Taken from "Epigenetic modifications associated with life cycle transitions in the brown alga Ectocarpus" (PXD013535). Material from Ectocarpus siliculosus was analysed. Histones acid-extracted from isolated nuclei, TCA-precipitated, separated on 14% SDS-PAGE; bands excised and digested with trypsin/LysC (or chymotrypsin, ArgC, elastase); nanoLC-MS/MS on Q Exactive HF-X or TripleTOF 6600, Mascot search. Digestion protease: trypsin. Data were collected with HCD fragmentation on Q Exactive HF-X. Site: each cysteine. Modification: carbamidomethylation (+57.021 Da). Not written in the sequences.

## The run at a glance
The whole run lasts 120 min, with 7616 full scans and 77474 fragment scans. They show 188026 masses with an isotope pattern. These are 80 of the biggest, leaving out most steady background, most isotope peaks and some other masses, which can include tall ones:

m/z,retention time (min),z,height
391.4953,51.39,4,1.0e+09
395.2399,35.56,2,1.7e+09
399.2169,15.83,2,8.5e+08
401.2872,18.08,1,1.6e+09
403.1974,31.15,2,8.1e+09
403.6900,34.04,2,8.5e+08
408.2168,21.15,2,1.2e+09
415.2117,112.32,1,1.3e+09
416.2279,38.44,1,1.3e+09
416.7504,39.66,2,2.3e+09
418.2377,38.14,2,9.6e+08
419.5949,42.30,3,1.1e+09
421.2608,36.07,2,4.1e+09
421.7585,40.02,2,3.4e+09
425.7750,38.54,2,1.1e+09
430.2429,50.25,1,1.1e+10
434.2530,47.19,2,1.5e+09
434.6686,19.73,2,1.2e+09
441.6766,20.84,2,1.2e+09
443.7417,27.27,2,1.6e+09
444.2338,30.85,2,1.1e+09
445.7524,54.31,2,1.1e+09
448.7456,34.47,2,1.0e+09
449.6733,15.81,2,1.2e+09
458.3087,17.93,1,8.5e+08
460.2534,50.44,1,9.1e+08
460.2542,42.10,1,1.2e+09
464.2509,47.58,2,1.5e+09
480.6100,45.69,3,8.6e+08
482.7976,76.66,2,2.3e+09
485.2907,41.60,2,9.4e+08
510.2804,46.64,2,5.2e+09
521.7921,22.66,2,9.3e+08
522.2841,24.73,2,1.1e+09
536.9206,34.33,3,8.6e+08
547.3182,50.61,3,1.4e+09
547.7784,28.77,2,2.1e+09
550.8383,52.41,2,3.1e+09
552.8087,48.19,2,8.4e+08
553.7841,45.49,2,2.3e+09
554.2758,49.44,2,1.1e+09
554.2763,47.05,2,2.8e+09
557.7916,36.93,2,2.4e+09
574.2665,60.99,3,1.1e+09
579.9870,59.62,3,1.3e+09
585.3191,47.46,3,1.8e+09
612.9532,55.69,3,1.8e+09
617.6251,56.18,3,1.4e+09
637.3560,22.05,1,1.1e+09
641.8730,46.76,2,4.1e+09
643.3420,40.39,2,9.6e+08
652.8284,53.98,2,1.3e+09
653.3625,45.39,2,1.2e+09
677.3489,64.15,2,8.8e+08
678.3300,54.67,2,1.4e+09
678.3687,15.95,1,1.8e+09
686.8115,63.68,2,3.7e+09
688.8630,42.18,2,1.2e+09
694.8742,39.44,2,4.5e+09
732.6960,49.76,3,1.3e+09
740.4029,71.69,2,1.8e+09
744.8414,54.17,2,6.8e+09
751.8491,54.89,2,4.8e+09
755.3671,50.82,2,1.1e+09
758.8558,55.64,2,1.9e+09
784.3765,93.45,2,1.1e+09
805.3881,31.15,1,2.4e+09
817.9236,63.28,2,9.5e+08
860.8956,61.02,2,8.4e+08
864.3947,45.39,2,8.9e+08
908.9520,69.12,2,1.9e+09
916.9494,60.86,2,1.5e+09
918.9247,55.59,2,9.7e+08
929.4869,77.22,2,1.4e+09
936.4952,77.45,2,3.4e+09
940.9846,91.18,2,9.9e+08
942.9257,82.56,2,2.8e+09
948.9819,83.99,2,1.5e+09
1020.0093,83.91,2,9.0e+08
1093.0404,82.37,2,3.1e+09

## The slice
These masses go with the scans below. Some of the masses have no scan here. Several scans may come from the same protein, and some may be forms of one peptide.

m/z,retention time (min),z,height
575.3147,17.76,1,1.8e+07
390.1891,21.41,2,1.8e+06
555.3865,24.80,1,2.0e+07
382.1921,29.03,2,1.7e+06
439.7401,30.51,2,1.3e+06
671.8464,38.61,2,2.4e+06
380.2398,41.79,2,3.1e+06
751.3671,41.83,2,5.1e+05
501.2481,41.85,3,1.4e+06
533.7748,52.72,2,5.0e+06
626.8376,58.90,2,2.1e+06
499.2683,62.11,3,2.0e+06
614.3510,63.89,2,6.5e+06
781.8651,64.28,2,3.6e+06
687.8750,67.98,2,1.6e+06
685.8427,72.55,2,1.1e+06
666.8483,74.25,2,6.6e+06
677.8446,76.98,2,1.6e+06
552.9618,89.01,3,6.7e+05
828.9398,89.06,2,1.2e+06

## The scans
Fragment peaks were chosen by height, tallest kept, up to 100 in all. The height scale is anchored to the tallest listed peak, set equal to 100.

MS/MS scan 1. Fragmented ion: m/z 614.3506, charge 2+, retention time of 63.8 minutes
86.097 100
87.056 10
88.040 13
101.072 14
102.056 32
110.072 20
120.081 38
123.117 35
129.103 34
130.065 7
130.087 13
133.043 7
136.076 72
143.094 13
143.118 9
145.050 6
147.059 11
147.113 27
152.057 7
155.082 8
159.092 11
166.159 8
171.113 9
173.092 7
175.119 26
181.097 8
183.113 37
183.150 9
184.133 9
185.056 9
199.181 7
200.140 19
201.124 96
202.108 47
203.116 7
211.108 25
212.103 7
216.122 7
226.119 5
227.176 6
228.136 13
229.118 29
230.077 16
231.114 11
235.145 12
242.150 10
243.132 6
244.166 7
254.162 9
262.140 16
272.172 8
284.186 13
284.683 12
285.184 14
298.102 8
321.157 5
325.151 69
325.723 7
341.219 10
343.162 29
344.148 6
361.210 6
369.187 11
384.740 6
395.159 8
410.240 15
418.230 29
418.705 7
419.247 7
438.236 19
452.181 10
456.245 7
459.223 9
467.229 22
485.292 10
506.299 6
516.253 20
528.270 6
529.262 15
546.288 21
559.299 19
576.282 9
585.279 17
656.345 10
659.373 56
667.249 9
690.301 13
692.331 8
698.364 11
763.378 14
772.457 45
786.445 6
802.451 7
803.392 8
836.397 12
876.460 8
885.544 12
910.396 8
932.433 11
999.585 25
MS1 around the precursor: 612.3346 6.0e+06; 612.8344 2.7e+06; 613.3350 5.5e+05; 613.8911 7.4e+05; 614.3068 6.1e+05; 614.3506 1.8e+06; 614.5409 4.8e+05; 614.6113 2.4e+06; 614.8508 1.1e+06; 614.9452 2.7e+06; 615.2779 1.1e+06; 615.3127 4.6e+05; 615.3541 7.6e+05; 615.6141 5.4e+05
Assignments:
Imm-L/I	86.10
Imm-N	87.06
Imm-D	88.04
Imm-Q	101.07
a1	102.06
y1-18	129.10
y1-17	130.09
y1	147.11
internal LL-28	199.18
internal NL-28	200.14
a2	201.12
b2-18	211.11
internal LL	227.18
internal NL	228.14
b2	229.12
internal LQ	242.15
y2	262.14
b3-18	325.15
internal NLL	341.22
b3	343.16
y3	361.21
y4	418.23
b4-18	438.24
b4	456.25
y5-17	529.26
y5	546.29
y6	659.37
y7	772.46
y8	885.54
y9	999.59
Peptide call: EVNLLLQGVDK 0.99

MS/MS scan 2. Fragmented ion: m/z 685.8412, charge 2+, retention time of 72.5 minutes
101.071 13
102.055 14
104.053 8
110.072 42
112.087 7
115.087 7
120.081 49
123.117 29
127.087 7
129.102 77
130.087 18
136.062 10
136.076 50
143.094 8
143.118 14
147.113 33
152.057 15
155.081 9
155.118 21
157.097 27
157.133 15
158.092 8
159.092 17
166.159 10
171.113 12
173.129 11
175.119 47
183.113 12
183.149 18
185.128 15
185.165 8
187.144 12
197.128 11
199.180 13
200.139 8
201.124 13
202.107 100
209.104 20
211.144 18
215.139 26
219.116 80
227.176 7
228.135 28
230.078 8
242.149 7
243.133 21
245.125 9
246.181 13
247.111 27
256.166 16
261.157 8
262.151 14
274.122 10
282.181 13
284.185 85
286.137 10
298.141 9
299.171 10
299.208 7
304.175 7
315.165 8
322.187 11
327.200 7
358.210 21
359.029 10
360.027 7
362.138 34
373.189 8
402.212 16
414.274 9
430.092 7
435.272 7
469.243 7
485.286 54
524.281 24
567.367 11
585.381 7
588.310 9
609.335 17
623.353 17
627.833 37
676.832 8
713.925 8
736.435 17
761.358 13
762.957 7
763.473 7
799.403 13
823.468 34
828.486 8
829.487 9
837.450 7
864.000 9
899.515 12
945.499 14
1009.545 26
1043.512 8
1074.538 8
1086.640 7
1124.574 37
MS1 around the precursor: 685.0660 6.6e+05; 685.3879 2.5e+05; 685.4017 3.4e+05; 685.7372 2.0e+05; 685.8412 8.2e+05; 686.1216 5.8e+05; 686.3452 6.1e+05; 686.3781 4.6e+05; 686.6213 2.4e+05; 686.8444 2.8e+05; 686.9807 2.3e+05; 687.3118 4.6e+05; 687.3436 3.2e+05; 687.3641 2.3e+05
Assignments:
Imm-M	104.05
Imm-R-17	112.09
Imm-Y	136.08
y1-17	158.09
Imm-W	159.09
y1	175.12
b2-64	183.11
a2	219.12
y2-17	245.13
b2	247.11
y2	262.15
b3-64	298.14
b3	362.14
y4	524.28
y5	623.35
p-18^2+	676.83
y6	736.44
y7	823.47
y8	1009.55
y9	1124.57
Peptide call: M[Oxidation]VDWSLVYVSR 0.99
Likely also present: HALLFKPLAVEIGAEVHQWDQPGGK (4+), giving y1 147.11, b2 209.10, y3 261.16, b3 322.19, y4 358.21, b4 435.27

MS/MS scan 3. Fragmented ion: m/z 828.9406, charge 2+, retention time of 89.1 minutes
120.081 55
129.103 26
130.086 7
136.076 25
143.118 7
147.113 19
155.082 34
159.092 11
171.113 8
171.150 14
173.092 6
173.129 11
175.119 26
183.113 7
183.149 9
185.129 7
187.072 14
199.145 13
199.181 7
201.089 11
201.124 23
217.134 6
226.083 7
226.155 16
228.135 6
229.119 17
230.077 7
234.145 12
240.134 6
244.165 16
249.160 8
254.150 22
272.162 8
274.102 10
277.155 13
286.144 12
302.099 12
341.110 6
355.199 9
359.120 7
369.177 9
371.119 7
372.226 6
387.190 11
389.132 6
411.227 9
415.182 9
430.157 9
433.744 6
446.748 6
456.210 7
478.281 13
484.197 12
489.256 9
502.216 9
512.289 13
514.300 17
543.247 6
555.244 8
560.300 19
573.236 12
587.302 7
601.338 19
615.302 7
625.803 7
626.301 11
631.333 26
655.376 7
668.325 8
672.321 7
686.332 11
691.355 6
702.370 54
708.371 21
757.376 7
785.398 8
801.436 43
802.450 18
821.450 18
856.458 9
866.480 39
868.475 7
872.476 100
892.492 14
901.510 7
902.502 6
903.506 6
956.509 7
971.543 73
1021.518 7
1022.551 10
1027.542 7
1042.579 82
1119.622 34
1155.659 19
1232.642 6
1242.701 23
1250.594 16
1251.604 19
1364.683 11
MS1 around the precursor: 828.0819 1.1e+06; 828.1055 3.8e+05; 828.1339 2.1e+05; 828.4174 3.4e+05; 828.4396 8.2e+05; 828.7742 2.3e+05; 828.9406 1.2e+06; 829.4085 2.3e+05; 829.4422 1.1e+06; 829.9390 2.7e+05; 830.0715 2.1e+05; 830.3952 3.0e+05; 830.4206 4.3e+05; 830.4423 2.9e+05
Assignments:
Imm-W	159.09
y1	175.12
a2	201.12
b2	229.12
internal SLA-18	254.15
internal SLA	272.16
internal GES	274.10
b3	286.14
internal DGE	302.10
a4	387.19
internal DGES	389.13
b4	415.18
b5-18	484.20
y4	489.26
b5	502.22
y5	560.30
a6	587.30
b6	615.30
y6	631.33
b7-18	668.33
b7	686.33
y7	702.37
b8	785.40
y8	801.44
b9	856.46
y9	872.48
y10	971.54
y11	1042.58
y12	1155.66
y13	1242.70
Peptide call: LDGESLAVAVAAAGWAR 0.99

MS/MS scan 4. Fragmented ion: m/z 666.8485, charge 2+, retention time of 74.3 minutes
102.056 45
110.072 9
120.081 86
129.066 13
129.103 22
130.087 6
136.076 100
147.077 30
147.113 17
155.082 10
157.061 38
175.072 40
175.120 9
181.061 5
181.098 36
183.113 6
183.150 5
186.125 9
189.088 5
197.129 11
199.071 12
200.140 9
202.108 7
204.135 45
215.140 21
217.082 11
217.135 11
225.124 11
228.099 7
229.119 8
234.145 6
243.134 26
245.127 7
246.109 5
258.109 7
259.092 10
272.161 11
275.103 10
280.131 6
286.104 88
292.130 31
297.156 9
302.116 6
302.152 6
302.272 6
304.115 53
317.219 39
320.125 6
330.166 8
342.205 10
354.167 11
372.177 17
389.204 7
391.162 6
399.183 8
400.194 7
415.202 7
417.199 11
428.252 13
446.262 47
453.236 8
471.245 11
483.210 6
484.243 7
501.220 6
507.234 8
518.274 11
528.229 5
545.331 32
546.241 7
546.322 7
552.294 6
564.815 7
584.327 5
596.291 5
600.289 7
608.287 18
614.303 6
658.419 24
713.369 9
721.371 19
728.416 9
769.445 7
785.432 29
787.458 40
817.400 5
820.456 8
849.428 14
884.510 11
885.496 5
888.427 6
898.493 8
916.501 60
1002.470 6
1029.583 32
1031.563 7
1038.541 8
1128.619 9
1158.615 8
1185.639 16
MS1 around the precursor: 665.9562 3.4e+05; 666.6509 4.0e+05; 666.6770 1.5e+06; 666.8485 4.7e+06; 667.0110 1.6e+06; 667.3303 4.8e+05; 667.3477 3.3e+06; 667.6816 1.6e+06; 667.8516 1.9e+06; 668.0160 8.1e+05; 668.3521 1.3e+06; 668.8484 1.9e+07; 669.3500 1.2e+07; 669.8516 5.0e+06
Assignments:
Imm-E	102.06
y1-18	129.10
y1-17	130.09
a2	147.08
y1	147.11
b2-18	157.06
b2	175.07
y2-18	186.13
internal SE-28	189.09
internal SE-18	199.07
y2	204.14
internal EL-28	215.14
internal SE	217.08
internal EL-18	225.12
internal VE	229.12
internal EL	243.13
internal EE	259.09
b3-18	286.10
b3	304.12
y3	317.22
internal SEL	330.17
internal ELV	342.21
internal ELE-18	354.17
internal ELE	372.18
a4	389.20
b4	417.20
y4-18	428.25
y4	446.26
internal EELV	471.25
internal ELEE	501.22
b5-18	528.23
y5	545.33
b5	546.24
y6	658.42
y7-18	769.45
y7	787.46
y8-18	898.49
y8	916.50
y9	1029.58
Peptide call: SSELEELVELGK 0.99

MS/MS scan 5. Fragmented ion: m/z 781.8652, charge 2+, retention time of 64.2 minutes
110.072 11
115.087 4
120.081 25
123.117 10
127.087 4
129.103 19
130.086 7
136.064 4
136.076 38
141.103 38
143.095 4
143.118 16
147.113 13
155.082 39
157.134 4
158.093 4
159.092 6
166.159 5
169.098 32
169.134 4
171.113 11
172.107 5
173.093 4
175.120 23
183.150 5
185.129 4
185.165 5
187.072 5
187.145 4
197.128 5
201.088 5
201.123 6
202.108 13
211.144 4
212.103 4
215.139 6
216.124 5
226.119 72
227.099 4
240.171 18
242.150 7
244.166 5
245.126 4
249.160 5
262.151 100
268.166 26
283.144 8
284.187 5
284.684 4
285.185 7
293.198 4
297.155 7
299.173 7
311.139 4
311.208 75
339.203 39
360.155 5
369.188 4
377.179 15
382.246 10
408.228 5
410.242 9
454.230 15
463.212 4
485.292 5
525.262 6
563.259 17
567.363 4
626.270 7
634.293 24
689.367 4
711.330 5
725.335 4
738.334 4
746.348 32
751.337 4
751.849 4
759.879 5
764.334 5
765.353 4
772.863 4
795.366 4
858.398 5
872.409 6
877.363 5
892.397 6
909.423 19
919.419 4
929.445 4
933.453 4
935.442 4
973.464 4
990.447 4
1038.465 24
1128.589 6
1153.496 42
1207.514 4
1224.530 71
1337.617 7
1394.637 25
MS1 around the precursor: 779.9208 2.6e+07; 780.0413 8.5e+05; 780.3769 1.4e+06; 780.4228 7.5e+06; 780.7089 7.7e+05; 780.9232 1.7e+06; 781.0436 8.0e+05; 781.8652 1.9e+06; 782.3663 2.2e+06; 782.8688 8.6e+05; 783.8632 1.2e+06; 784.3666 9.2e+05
Assignments:
Imm-F	120.08
internal PG-28	127.09
a2	141.10
internal GI-28	143.12
internal PG	155.08
internal IA-28	157.13
y1-17	158.09
Imm-W	159.09
b2	169.10
internal GI	171.11
y1	175.12
internal IA	185.13
internal AD	187.07
b3	226.12
internal GIA	242.15
y2-17	245.13
y2	262.15
internal PGI	268.17
a4	311.21
b4	339.20
y3-17	360.16
y3	377.18
a5	382.25
b5	410.24
internal PGIAD	454.23
y4	563.26
y5	634.29
y13^2+	746.35
y6-17	764.33
p-18^2+	772.86
y7-17	892.40
y7	909.42
b9	929.45
y8	1038.47
y9	1153.50
y10-17	1207.51
y10	1224.53
y11	1337.62
y12	1394.64
Peptide call: APGIADEQFAWDSR 0.99

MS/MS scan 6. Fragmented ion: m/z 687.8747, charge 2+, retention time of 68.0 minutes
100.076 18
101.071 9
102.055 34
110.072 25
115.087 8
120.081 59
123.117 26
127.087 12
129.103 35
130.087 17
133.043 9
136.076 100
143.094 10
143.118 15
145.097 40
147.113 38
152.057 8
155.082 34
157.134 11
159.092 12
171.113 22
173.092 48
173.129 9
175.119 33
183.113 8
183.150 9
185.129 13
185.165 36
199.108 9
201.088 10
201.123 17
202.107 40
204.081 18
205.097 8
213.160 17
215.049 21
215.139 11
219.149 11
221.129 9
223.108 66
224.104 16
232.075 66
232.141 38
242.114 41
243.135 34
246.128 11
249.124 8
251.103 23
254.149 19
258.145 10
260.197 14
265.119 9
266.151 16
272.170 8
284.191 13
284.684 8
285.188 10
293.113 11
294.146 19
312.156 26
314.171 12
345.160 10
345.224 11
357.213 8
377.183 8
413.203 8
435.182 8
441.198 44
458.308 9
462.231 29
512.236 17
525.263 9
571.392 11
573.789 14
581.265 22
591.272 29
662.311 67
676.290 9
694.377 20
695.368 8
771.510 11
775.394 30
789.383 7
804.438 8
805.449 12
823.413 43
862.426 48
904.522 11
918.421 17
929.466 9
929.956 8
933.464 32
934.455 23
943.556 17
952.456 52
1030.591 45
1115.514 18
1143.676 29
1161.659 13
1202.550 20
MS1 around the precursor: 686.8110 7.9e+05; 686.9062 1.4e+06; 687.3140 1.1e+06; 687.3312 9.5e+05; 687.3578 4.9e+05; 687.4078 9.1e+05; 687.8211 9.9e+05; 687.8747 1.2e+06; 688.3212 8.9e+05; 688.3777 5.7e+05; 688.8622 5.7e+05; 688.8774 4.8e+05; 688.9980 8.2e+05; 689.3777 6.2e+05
Assignments:
Imm-C(cam)	133.04
y1	175.12
a2	204.08
b2	232.08
y2	232.14
b3	345.16
y3	345.22
y4	458.31
y5	571.39
y7	771.51
y9	943.56
y10	1030.59
y11	1143.68
Peptide call: ACLSGDTVLLIGR 0.90

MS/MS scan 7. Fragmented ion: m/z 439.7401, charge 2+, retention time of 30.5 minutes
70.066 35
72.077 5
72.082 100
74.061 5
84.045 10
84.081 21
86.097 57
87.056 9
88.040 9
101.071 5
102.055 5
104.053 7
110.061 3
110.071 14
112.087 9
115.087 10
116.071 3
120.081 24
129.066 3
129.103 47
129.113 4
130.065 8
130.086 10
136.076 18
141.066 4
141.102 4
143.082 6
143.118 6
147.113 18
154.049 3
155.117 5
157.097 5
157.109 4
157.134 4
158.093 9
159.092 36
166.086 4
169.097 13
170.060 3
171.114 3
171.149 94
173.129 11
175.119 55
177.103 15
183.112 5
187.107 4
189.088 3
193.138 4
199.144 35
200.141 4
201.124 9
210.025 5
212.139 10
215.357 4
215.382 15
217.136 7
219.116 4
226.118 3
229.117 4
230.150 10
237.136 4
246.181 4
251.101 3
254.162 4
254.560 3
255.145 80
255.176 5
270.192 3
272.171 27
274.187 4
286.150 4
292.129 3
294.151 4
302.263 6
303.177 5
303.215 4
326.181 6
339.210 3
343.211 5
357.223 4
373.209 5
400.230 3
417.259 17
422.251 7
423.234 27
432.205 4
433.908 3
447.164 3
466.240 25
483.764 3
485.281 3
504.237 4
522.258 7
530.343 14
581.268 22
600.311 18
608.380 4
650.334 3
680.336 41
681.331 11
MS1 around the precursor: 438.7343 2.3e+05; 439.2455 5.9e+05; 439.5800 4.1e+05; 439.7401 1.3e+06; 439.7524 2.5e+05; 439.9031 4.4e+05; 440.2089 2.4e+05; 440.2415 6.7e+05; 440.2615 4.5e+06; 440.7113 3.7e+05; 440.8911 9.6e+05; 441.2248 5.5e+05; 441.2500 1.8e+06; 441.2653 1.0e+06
Assignments:
Imm-V	72.08
Imm-Q-17	84.05
Imm-D	88.04
Imm-Q	101.07
Imm-R-17	112.09
Imm-R	129.11
Imm-Y	136.08
y1-18	157.11
y1-17	158.09
a2	171.15
y1	175.12
b2	199.14
y2-17	286.15
y2	303.18
y3	466.24
y4	581.27
y5	680.34
Peptide call: VVVDYQR 0.98

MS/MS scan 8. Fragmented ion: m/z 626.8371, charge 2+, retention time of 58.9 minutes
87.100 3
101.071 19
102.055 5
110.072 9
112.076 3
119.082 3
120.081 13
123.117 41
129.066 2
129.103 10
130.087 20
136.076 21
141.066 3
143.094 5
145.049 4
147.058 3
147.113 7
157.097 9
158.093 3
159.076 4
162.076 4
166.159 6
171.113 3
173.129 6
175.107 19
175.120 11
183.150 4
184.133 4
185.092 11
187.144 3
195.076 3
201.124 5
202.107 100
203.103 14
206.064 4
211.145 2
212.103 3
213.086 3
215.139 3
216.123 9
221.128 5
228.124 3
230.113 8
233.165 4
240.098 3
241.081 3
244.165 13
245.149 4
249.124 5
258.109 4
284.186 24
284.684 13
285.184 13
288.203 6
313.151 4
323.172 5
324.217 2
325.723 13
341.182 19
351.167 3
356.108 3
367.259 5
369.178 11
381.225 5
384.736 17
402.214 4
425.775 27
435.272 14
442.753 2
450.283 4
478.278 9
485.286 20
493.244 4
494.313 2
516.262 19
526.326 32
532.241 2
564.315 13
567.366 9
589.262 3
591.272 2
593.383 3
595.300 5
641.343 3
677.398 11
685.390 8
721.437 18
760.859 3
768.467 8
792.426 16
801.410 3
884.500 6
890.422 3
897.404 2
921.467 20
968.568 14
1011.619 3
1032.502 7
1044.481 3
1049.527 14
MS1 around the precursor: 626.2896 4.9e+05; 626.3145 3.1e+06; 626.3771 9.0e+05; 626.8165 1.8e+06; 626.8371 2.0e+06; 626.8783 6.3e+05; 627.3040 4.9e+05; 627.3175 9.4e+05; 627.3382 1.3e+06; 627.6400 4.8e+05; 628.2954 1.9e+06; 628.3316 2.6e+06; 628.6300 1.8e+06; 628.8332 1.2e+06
Assignments:
Imm-Q	101.07
Imm-H	110.07
y1-18	129.10
y1-17	130.09
Imm-Y	136.08
a2	141.07
y1	147.11
y2	244.17
a4	341.18
b4-18	351.17
b4	369.18
y3	381.23
y8^2+	442.75
y4	494.31
b5	532.24
b6	589.26
y5	593.38
y7	721.44
y8	884.50
Peptide call: [Gln->pyro-Glu]-QGSLYGAVLHPK 0.90
Likely also present: TTQEDLEFLR (2+), giving y1 175.12, b2 203.10, y2 288.20, y3 435.27, y4 564.32, y5 677.40, y6 792.43, y7 921.47, y8 1049.53

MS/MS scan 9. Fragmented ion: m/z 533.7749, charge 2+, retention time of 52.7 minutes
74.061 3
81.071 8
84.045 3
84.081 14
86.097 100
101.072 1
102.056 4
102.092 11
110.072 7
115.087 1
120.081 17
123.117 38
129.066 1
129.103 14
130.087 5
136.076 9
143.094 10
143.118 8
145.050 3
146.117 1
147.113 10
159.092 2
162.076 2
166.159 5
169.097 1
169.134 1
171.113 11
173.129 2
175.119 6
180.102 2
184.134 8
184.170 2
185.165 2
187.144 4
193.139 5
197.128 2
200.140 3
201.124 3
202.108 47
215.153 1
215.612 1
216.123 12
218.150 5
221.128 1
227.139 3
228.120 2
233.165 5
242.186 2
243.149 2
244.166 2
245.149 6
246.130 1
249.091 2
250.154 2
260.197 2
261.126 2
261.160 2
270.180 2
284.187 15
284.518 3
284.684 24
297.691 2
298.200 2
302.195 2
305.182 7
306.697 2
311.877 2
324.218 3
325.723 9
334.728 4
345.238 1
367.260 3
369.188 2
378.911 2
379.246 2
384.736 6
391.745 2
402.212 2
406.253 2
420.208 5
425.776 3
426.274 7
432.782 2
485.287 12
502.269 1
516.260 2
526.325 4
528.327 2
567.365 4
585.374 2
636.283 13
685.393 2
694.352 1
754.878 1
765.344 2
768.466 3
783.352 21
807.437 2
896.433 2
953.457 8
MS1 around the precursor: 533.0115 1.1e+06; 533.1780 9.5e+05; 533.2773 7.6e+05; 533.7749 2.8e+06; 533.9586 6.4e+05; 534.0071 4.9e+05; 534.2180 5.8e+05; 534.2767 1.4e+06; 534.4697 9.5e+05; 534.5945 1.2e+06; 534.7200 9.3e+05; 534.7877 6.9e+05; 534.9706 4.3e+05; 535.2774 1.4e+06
Assignments:
Imm-T	74.06
Imm-K-17	84.08
Imm-L/I	86.10
Imm-F	120.08
y1-18	129.10
y1-17	130.09
a2	143.12
y1	147.11
b2	171.11
y2-18	200.14
y2-17	201.12
y2	218.15
y3	305.18
y4	420.21
y6	636.28
y7-18	765.34
y7	783.35
y8	896.43
y9	953.46
Peptide call: LGIFTDDSAK 0.99

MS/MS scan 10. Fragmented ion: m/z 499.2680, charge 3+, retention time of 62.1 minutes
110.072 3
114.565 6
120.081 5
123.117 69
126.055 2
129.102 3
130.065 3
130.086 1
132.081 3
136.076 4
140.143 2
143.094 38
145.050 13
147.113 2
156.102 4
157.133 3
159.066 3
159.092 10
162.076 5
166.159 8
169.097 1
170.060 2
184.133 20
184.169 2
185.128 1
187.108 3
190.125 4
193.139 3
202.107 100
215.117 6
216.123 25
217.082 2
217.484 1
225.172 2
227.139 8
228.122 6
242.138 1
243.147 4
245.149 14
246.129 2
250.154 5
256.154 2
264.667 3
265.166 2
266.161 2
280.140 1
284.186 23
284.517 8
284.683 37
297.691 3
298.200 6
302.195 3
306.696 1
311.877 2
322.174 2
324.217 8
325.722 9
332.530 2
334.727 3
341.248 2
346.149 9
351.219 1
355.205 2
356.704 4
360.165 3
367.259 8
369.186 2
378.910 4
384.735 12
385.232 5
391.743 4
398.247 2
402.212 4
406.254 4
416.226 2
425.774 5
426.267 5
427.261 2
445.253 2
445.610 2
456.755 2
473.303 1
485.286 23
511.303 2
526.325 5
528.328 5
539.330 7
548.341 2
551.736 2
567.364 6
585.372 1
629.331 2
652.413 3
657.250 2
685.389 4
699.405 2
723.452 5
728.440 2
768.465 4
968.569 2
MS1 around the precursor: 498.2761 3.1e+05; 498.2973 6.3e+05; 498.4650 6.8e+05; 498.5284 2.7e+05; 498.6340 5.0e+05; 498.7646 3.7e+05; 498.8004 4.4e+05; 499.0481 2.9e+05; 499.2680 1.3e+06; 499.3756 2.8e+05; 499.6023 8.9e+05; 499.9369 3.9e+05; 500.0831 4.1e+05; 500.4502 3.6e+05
Assignments:
Imm-H	110.07
y1-18	129.10
y1-17	130.09
y1	147.11
Imm-W	159.09
y2-18	266.16
y3	355.21
y5	539.33
y6	652.41
y7	723.45
Peptide call: WTDVDGVAILAAHK 0.65 / other 0.35

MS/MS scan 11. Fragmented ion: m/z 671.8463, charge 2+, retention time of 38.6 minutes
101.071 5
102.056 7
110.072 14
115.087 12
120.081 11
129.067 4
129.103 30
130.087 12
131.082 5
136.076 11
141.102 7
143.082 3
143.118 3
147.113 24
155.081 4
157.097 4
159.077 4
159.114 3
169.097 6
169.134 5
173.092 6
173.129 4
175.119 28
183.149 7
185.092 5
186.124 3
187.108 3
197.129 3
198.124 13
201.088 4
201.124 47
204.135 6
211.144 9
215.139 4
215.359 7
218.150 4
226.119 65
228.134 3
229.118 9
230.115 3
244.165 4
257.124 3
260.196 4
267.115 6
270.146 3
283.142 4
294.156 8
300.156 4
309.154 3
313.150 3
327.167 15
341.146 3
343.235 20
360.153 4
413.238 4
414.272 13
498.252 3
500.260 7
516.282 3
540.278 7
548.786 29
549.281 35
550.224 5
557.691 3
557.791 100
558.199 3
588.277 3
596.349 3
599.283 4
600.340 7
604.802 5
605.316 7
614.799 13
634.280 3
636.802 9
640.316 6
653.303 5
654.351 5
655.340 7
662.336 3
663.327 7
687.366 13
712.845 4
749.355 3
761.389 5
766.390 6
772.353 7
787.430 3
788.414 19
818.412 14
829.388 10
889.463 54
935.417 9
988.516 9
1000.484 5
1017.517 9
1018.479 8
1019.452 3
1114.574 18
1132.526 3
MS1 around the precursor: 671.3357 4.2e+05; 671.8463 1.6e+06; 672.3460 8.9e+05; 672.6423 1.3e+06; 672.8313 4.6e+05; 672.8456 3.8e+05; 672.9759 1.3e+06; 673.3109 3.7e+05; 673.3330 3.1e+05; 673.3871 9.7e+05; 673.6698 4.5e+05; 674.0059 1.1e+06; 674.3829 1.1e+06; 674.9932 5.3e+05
Assignments:
Imm-Q	101.07
Imm-E	102.06
y1-18	129.10
y1-17	130.09
internal AP-28	141.10
y1	147.11
internal AP	169.10
internal PV-28	169.13
internal EA-28	173.09
internal IP-28	183.15
internal PV	197.13
internal PQ-28	198.12
internal EA	201.09
a2	201.12
internal IP	211.14
internal PQ	226.12
b2	229.12
internal QT	230.12
internal PQT-18	309.15
internal PQT	327.17
y3	343.24
y4	414.27
y10-18^2+	500.26
y11-18^2+	548.79
y11-17^2+	549.28
y11^2+	557.79
y6	600.34
p-17^2+	663.33
y7	687.37
y8	788.41
y9	889.46
y10-17	1000.48
y10	1017.52
y11	1114.57
Peptide call: DIPQTTSGEAPVK 0.99

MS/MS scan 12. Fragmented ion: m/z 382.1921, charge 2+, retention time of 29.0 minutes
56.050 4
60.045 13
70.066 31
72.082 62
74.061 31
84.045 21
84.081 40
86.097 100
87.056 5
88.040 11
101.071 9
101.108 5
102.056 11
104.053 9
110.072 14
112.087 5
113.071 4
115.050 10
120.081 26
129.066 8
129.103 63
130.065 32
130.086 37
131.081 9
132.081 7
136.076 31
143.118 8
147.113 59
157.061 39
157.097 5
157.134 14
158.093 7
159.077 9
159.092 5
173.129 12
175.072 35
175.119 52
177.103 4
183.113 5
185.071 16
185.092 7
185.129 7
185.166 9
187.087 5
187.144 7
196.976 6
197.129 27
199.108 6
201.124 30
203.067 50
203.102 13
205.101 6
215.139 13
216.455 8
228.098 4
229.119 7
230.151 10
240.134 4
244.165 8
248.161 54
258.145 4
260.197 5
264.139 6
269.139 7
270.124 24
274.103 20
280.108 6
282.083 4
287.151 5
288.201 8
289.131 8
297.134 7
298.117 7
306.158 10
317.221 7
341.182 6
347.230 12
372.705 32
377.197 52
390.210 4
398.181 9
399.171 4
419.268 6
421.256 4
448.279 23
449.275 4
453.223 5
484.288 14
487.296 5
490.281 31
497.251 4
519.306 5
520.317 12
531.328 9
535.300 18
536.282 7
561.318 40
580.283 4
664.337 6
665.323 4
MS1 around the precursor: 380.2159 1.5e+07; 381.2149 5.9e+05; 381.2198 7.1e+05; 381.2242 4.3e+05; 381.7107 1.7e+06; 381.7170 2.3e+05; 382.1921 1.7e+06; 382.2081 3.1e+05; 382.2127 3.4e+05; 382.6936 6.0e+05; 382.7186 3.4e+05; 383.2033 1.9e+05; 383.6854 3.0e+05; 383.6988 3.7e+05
Assignments:
a1	60.05
Imm-L/I	86.10
Imm-D	88.04
Imm-M	104.05
Imm-R-17	112.09
y1-17	158.09
a2	175.07
y1	175.12
b2	203.07
b3	274.10
y2-17	289.13
y2	306.16
y3	377.20
y4	490.28
y5	561.32
Peptide call: SDALAMR 0.99

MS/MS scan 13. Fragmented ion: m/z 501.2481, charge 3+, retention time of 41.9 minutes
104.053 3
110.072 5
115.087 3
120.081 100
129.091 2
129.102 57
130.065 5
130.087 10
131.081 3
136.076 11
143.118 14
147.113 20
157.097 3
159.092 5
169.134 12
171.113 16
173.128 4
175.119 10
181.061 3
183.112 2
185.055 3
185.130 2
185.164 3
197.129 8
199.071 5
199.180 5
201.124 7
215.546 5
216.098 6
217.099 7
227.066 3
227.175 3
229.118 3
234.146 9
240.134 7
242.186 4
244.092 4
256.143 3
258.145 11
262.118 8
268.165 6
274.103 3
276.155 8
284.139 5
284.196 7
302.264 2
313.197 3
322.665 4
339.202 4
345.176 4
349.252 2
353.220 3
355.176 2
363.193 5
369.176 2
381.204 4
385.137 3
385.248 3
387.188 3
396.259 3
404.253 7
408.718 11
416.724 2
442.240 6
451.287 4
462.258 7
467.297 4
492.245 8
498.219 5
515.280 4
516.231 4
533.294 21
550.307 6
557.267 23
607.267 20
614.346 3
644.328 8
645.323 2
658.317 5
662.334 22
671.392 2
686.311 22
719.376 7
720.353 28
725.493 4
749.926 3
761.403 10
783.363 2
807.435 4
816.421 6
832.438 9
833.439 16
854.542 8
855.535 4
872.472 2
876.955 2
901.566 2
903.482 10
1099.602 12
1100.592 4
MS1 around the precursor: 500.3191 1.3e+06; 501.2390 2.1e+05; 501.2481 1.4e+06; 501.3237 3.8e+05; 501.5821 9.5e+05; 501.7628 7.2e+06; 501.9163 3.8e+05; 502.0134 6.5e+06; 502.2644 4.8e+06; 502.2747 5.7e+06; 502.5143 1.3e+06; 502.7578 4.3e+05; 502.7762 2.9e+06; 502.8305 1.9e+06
Assignments:
y1-18	129.10
y1-17	130.09
y1	147.11
Imm-W	159.09
y2	234.15
y5-18^2+	258.15
b3	313.20
y3-18	345.18
internal PWA	355.18
y3	363.19
internal AVES	387.19
y7^2+	408.72
b4	442.24
y4	462.26
y5-18	515.28
y5	533.29
b5	557.27
a6	658.32
b6	686.31
y6	719.38
b7	783.36
y7	816.42
Peptide call: RGVEDEPWAVESK 0.99
Likely also present: FNEDGTLKPVAAVEEKEK (4+), giving b2 262.12, y2 276.16, y3 404.25, y5 662.33, y6 761.40, y7 832.44, y8 903.48, y10 1099.60

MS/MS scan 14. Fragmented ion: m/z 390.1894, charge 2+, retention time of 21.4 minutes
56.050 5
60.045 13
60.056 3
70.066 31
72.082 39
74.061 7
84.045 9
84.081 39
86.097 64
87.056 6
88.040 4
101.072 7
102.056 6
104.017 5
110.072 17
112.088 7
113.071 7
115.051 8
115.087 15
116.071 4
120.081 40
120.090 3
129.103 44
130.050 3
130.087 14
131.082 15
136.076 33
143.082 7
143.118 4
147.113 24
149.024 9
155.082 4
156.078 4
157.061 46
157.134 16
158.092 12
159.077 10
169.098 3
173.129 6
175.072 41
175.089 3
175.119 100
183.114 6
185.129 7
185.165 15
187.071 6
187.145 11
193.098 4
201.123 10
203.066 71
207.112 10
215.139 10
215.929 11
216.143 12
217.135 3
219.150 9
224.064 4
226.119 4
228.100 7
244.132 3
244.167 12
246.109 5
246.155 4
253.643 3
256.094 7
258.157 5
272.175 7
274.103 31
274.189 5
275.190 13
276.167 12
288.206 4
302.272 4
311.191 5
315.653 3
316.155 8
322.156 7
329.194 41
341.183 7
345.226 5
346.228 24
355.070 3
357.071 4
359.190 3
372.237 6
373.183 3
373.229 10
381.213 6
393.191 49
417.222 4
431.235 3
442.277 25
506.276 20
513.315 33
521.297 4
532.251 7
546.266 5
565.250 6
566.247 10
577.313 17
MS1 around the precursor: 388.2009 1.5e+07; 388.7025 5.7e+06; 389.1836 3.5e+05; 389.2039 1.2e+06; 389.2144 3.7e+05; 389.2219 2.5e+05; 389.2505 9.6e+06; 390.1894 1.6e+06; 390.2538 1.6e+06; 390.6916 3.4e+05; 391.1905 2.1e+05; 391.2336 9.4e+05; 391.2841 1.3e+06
Relative to scan 12, the neutral mass is about 15.99 Da heavier. The peaks in common include scan 12's b2, b3 and y1. Moved by the same mass: that scan's y2 to 322.16, y3 to 393.19, y4 to 506.28, y5 to 577.31.
Assignments:
a1	60.05
Imm-L/I	86.10
Imm-D	88.04
Imm-R-17	112.09
y1-17	158.09
a2	175.07
y1	175.12
b2	203.07
a3	246.11
y4^2+	253.64
b3-18	256.09
y2-64	258.16
b3	274.10
y2	322.16
y3-64	329.19
y3	393.19
y4-64	442.28
y4	506.28
y5-64	513.32
y5	577.31
Peptide call: SDALAM[Oxidation]R 0.98

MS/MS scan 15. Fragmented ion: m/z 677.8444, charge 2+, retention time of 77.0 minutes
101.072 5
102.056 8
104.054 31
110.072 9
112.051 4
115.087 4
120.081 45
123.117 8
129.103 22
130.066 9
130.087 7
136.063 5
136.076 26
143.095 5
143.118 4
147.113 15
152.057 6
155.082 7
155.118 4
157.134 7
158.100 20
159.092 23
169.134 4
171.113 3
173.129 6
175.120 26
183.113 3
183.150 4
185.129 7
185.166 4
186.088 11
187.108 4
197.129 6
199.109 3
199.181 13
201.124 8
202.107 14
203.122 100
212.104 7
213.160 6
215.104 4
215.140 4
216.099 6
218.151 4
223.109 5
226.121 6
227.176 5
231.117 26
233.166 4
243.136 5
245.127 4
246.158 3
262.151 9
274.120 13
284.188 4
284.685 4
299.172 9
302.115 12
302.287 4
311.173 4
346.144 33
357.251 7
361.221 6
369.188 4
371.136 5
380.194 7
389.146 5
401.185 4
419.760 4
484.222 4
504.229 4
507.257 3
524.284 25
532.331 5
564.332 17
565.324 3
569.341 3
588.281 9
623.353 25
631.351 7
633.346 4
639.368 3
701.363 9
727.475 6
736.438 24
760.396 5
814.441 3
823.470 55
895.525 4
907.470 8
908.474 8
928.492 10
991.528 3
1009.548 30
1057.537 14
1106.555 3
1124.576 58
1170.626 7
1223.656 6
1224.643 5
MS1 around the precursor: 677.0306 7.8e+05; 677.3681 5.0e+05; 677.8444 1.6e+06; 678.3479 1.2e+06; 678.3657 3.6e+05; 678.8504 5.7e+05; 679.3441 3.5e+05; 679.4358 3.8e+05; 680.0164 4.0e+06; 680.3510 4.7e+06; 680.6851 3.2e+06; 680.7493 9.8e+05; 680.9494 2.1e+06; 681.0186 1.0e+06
Against scan 2, the neutral mass is about 15.99 Da lighter. Recurring here: scan 2's y1, y2, y4, y5, y6, y7, y8 and y9. Moved by the same mass: scan 2's b2 to 231.12, b3 to 346.14.
Assignments:
Imm-M	104.05
Imm-Y	136.08
Imm-W	159.09
internal SL-28	173.13
y1	175.12
internal SL-18	183.11
internal LV-28	185.17
internal VS	187.11
internal SL	201.12
a2	203.12
internal LV	213.16
internal VD	215.10
b2	231.12
y2-17	245.13
y2	262.15
internal WS	274.12
internal DW	302.12
b3	346.14
y3	361.22
internal DWS-18	371.14
internal DWS	389.15
internal VDW	401.19
y4-17	507.26
y4	524.28
y5	623.35
y6	736.44
y7	823.47
y8	1009.55
y9	1124.58
y10	1223.66
Peptide call: MVDWSLVYVSR 0.99

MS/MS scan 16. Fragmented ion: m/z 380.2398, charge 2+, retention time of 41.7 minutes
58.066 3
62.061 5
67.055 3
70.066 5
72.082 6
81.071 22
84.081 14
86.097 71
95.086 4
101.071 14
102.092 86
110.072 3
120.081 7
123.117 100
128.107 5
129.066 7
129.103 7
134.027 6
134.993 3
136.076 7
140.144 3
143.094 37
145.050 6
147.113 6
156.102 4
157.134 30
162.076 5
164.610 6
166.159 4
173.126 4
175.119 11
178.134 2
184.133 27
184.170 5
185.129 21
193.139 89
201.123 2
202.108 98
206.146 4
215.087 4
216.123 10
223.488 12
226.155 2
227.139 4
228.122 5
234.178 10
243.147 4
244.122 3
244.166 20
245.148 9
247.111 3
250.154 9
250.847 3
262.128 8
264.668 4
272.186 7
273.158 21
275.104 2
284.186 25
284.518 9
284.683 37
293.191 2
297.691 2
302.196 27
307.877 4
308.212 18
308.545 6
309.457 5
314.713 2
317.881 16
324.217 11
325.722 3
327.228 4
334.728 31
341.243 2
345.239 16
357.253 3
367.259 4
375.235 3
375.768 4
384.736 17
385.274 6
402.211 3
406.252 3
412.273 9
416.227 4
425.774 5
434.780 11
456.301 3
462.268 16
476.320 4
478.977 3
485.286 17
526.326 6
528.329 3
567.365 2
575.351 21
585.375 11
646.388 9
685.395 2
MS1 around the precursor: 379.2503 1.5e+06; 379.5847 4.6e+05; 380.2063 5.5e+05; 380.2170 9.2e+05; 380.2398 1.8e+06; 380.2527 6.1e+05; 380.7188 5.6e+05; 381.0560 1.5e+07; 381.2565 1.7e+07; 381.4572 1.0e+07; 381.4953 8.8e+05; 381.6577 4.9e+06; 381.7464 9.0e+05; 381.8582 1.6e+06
Assignments:
Imm-L/I	86.10
a2	157.13
y1	175.12
b2	185.13
y3	375.24
y4	462.27
y5	575.35
y6	646.39
Peptide call: LALSSIR 0.70 / other 0.30

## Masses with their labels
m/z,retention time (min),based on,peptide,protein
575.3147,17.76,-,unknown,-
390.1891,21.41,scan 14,SDALAM[Oxidation]R,Uncharacterized protein (D8LGL1)
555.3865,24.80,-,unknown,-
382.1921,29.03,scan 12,SDALAMR,Uncharacterized protein (D8LGL1)
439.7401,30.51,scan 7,VVVDYQR,Uncharacterized protein (D8LGL1)
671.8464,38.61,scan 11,DIPQTTSGEAPVK,Uncharacterized protein (D8LGL1)
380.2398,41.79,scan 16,LALSSIR (uncertain),"Uncharacterized protein (D8LGL1), if the peptide is right"
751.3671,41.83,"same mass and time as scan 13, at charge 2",RGVEDEPWAVESK,Uncharacterized protein (D8LGL1)
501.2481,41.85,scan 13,RGVEDEPWAVESK,Uncharacterized protein (D8LGL1)
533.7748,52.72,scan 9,LGIFTDDSAK,Uncharacterized protein (D8LGL1)
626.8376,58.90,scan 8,[Gln->pyro-Glu]-QGSLYGAVLHPK,Uncharacterized protein (D8LGL1)
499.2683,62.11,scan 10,WTDVDGVAILAAHK (uncertain),"Uncharacterized protein (D8LGL1), if the peptide is right"
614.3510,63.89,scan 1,EVNLLLQGVDK,Uncharacterized protein (D8LGL1)
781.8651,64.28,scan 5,APGIADEQFAWDSR,Uncharacterized protein (D8LGL1)
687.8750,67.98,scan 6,ACLSGDTVLLIGR,Uncharacterized protein (D8LGL1)
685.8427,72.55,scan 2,M[Oxidation]VDWSLVYVSR,Uncharacterized protein (D8LGL1)
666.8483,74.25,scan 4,SSELEELVELGK,Uncharacterized protein (D8LGL1)
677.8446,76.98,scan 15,MVDWSLVYVSR,Uncharacterized protein (D8LGL1)
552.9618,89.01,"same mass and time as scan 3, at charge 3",LDGESLAVAVAAAGWAR,Uncharacterized protein (D8LGL1)
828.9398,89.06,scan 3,LDGESLAVAVAAAGWAR,Uncharacterized protein (D8LGL1)

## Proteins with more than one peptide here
- Scans 1, 2, 3, 4, 5, 6, 7, 8, 9, 11, 12, 13, 14 and 15: 12 peptides of Uncharacterized protein (Esi_0174_0005, D8LGL1). These scans cover residues 8-20, 45-58, 90-106, 116-127, 134-143, 293-315, 330-347, 418-430 and 444-463 of its 943 residues. Scans 10 and 16 may belong here too.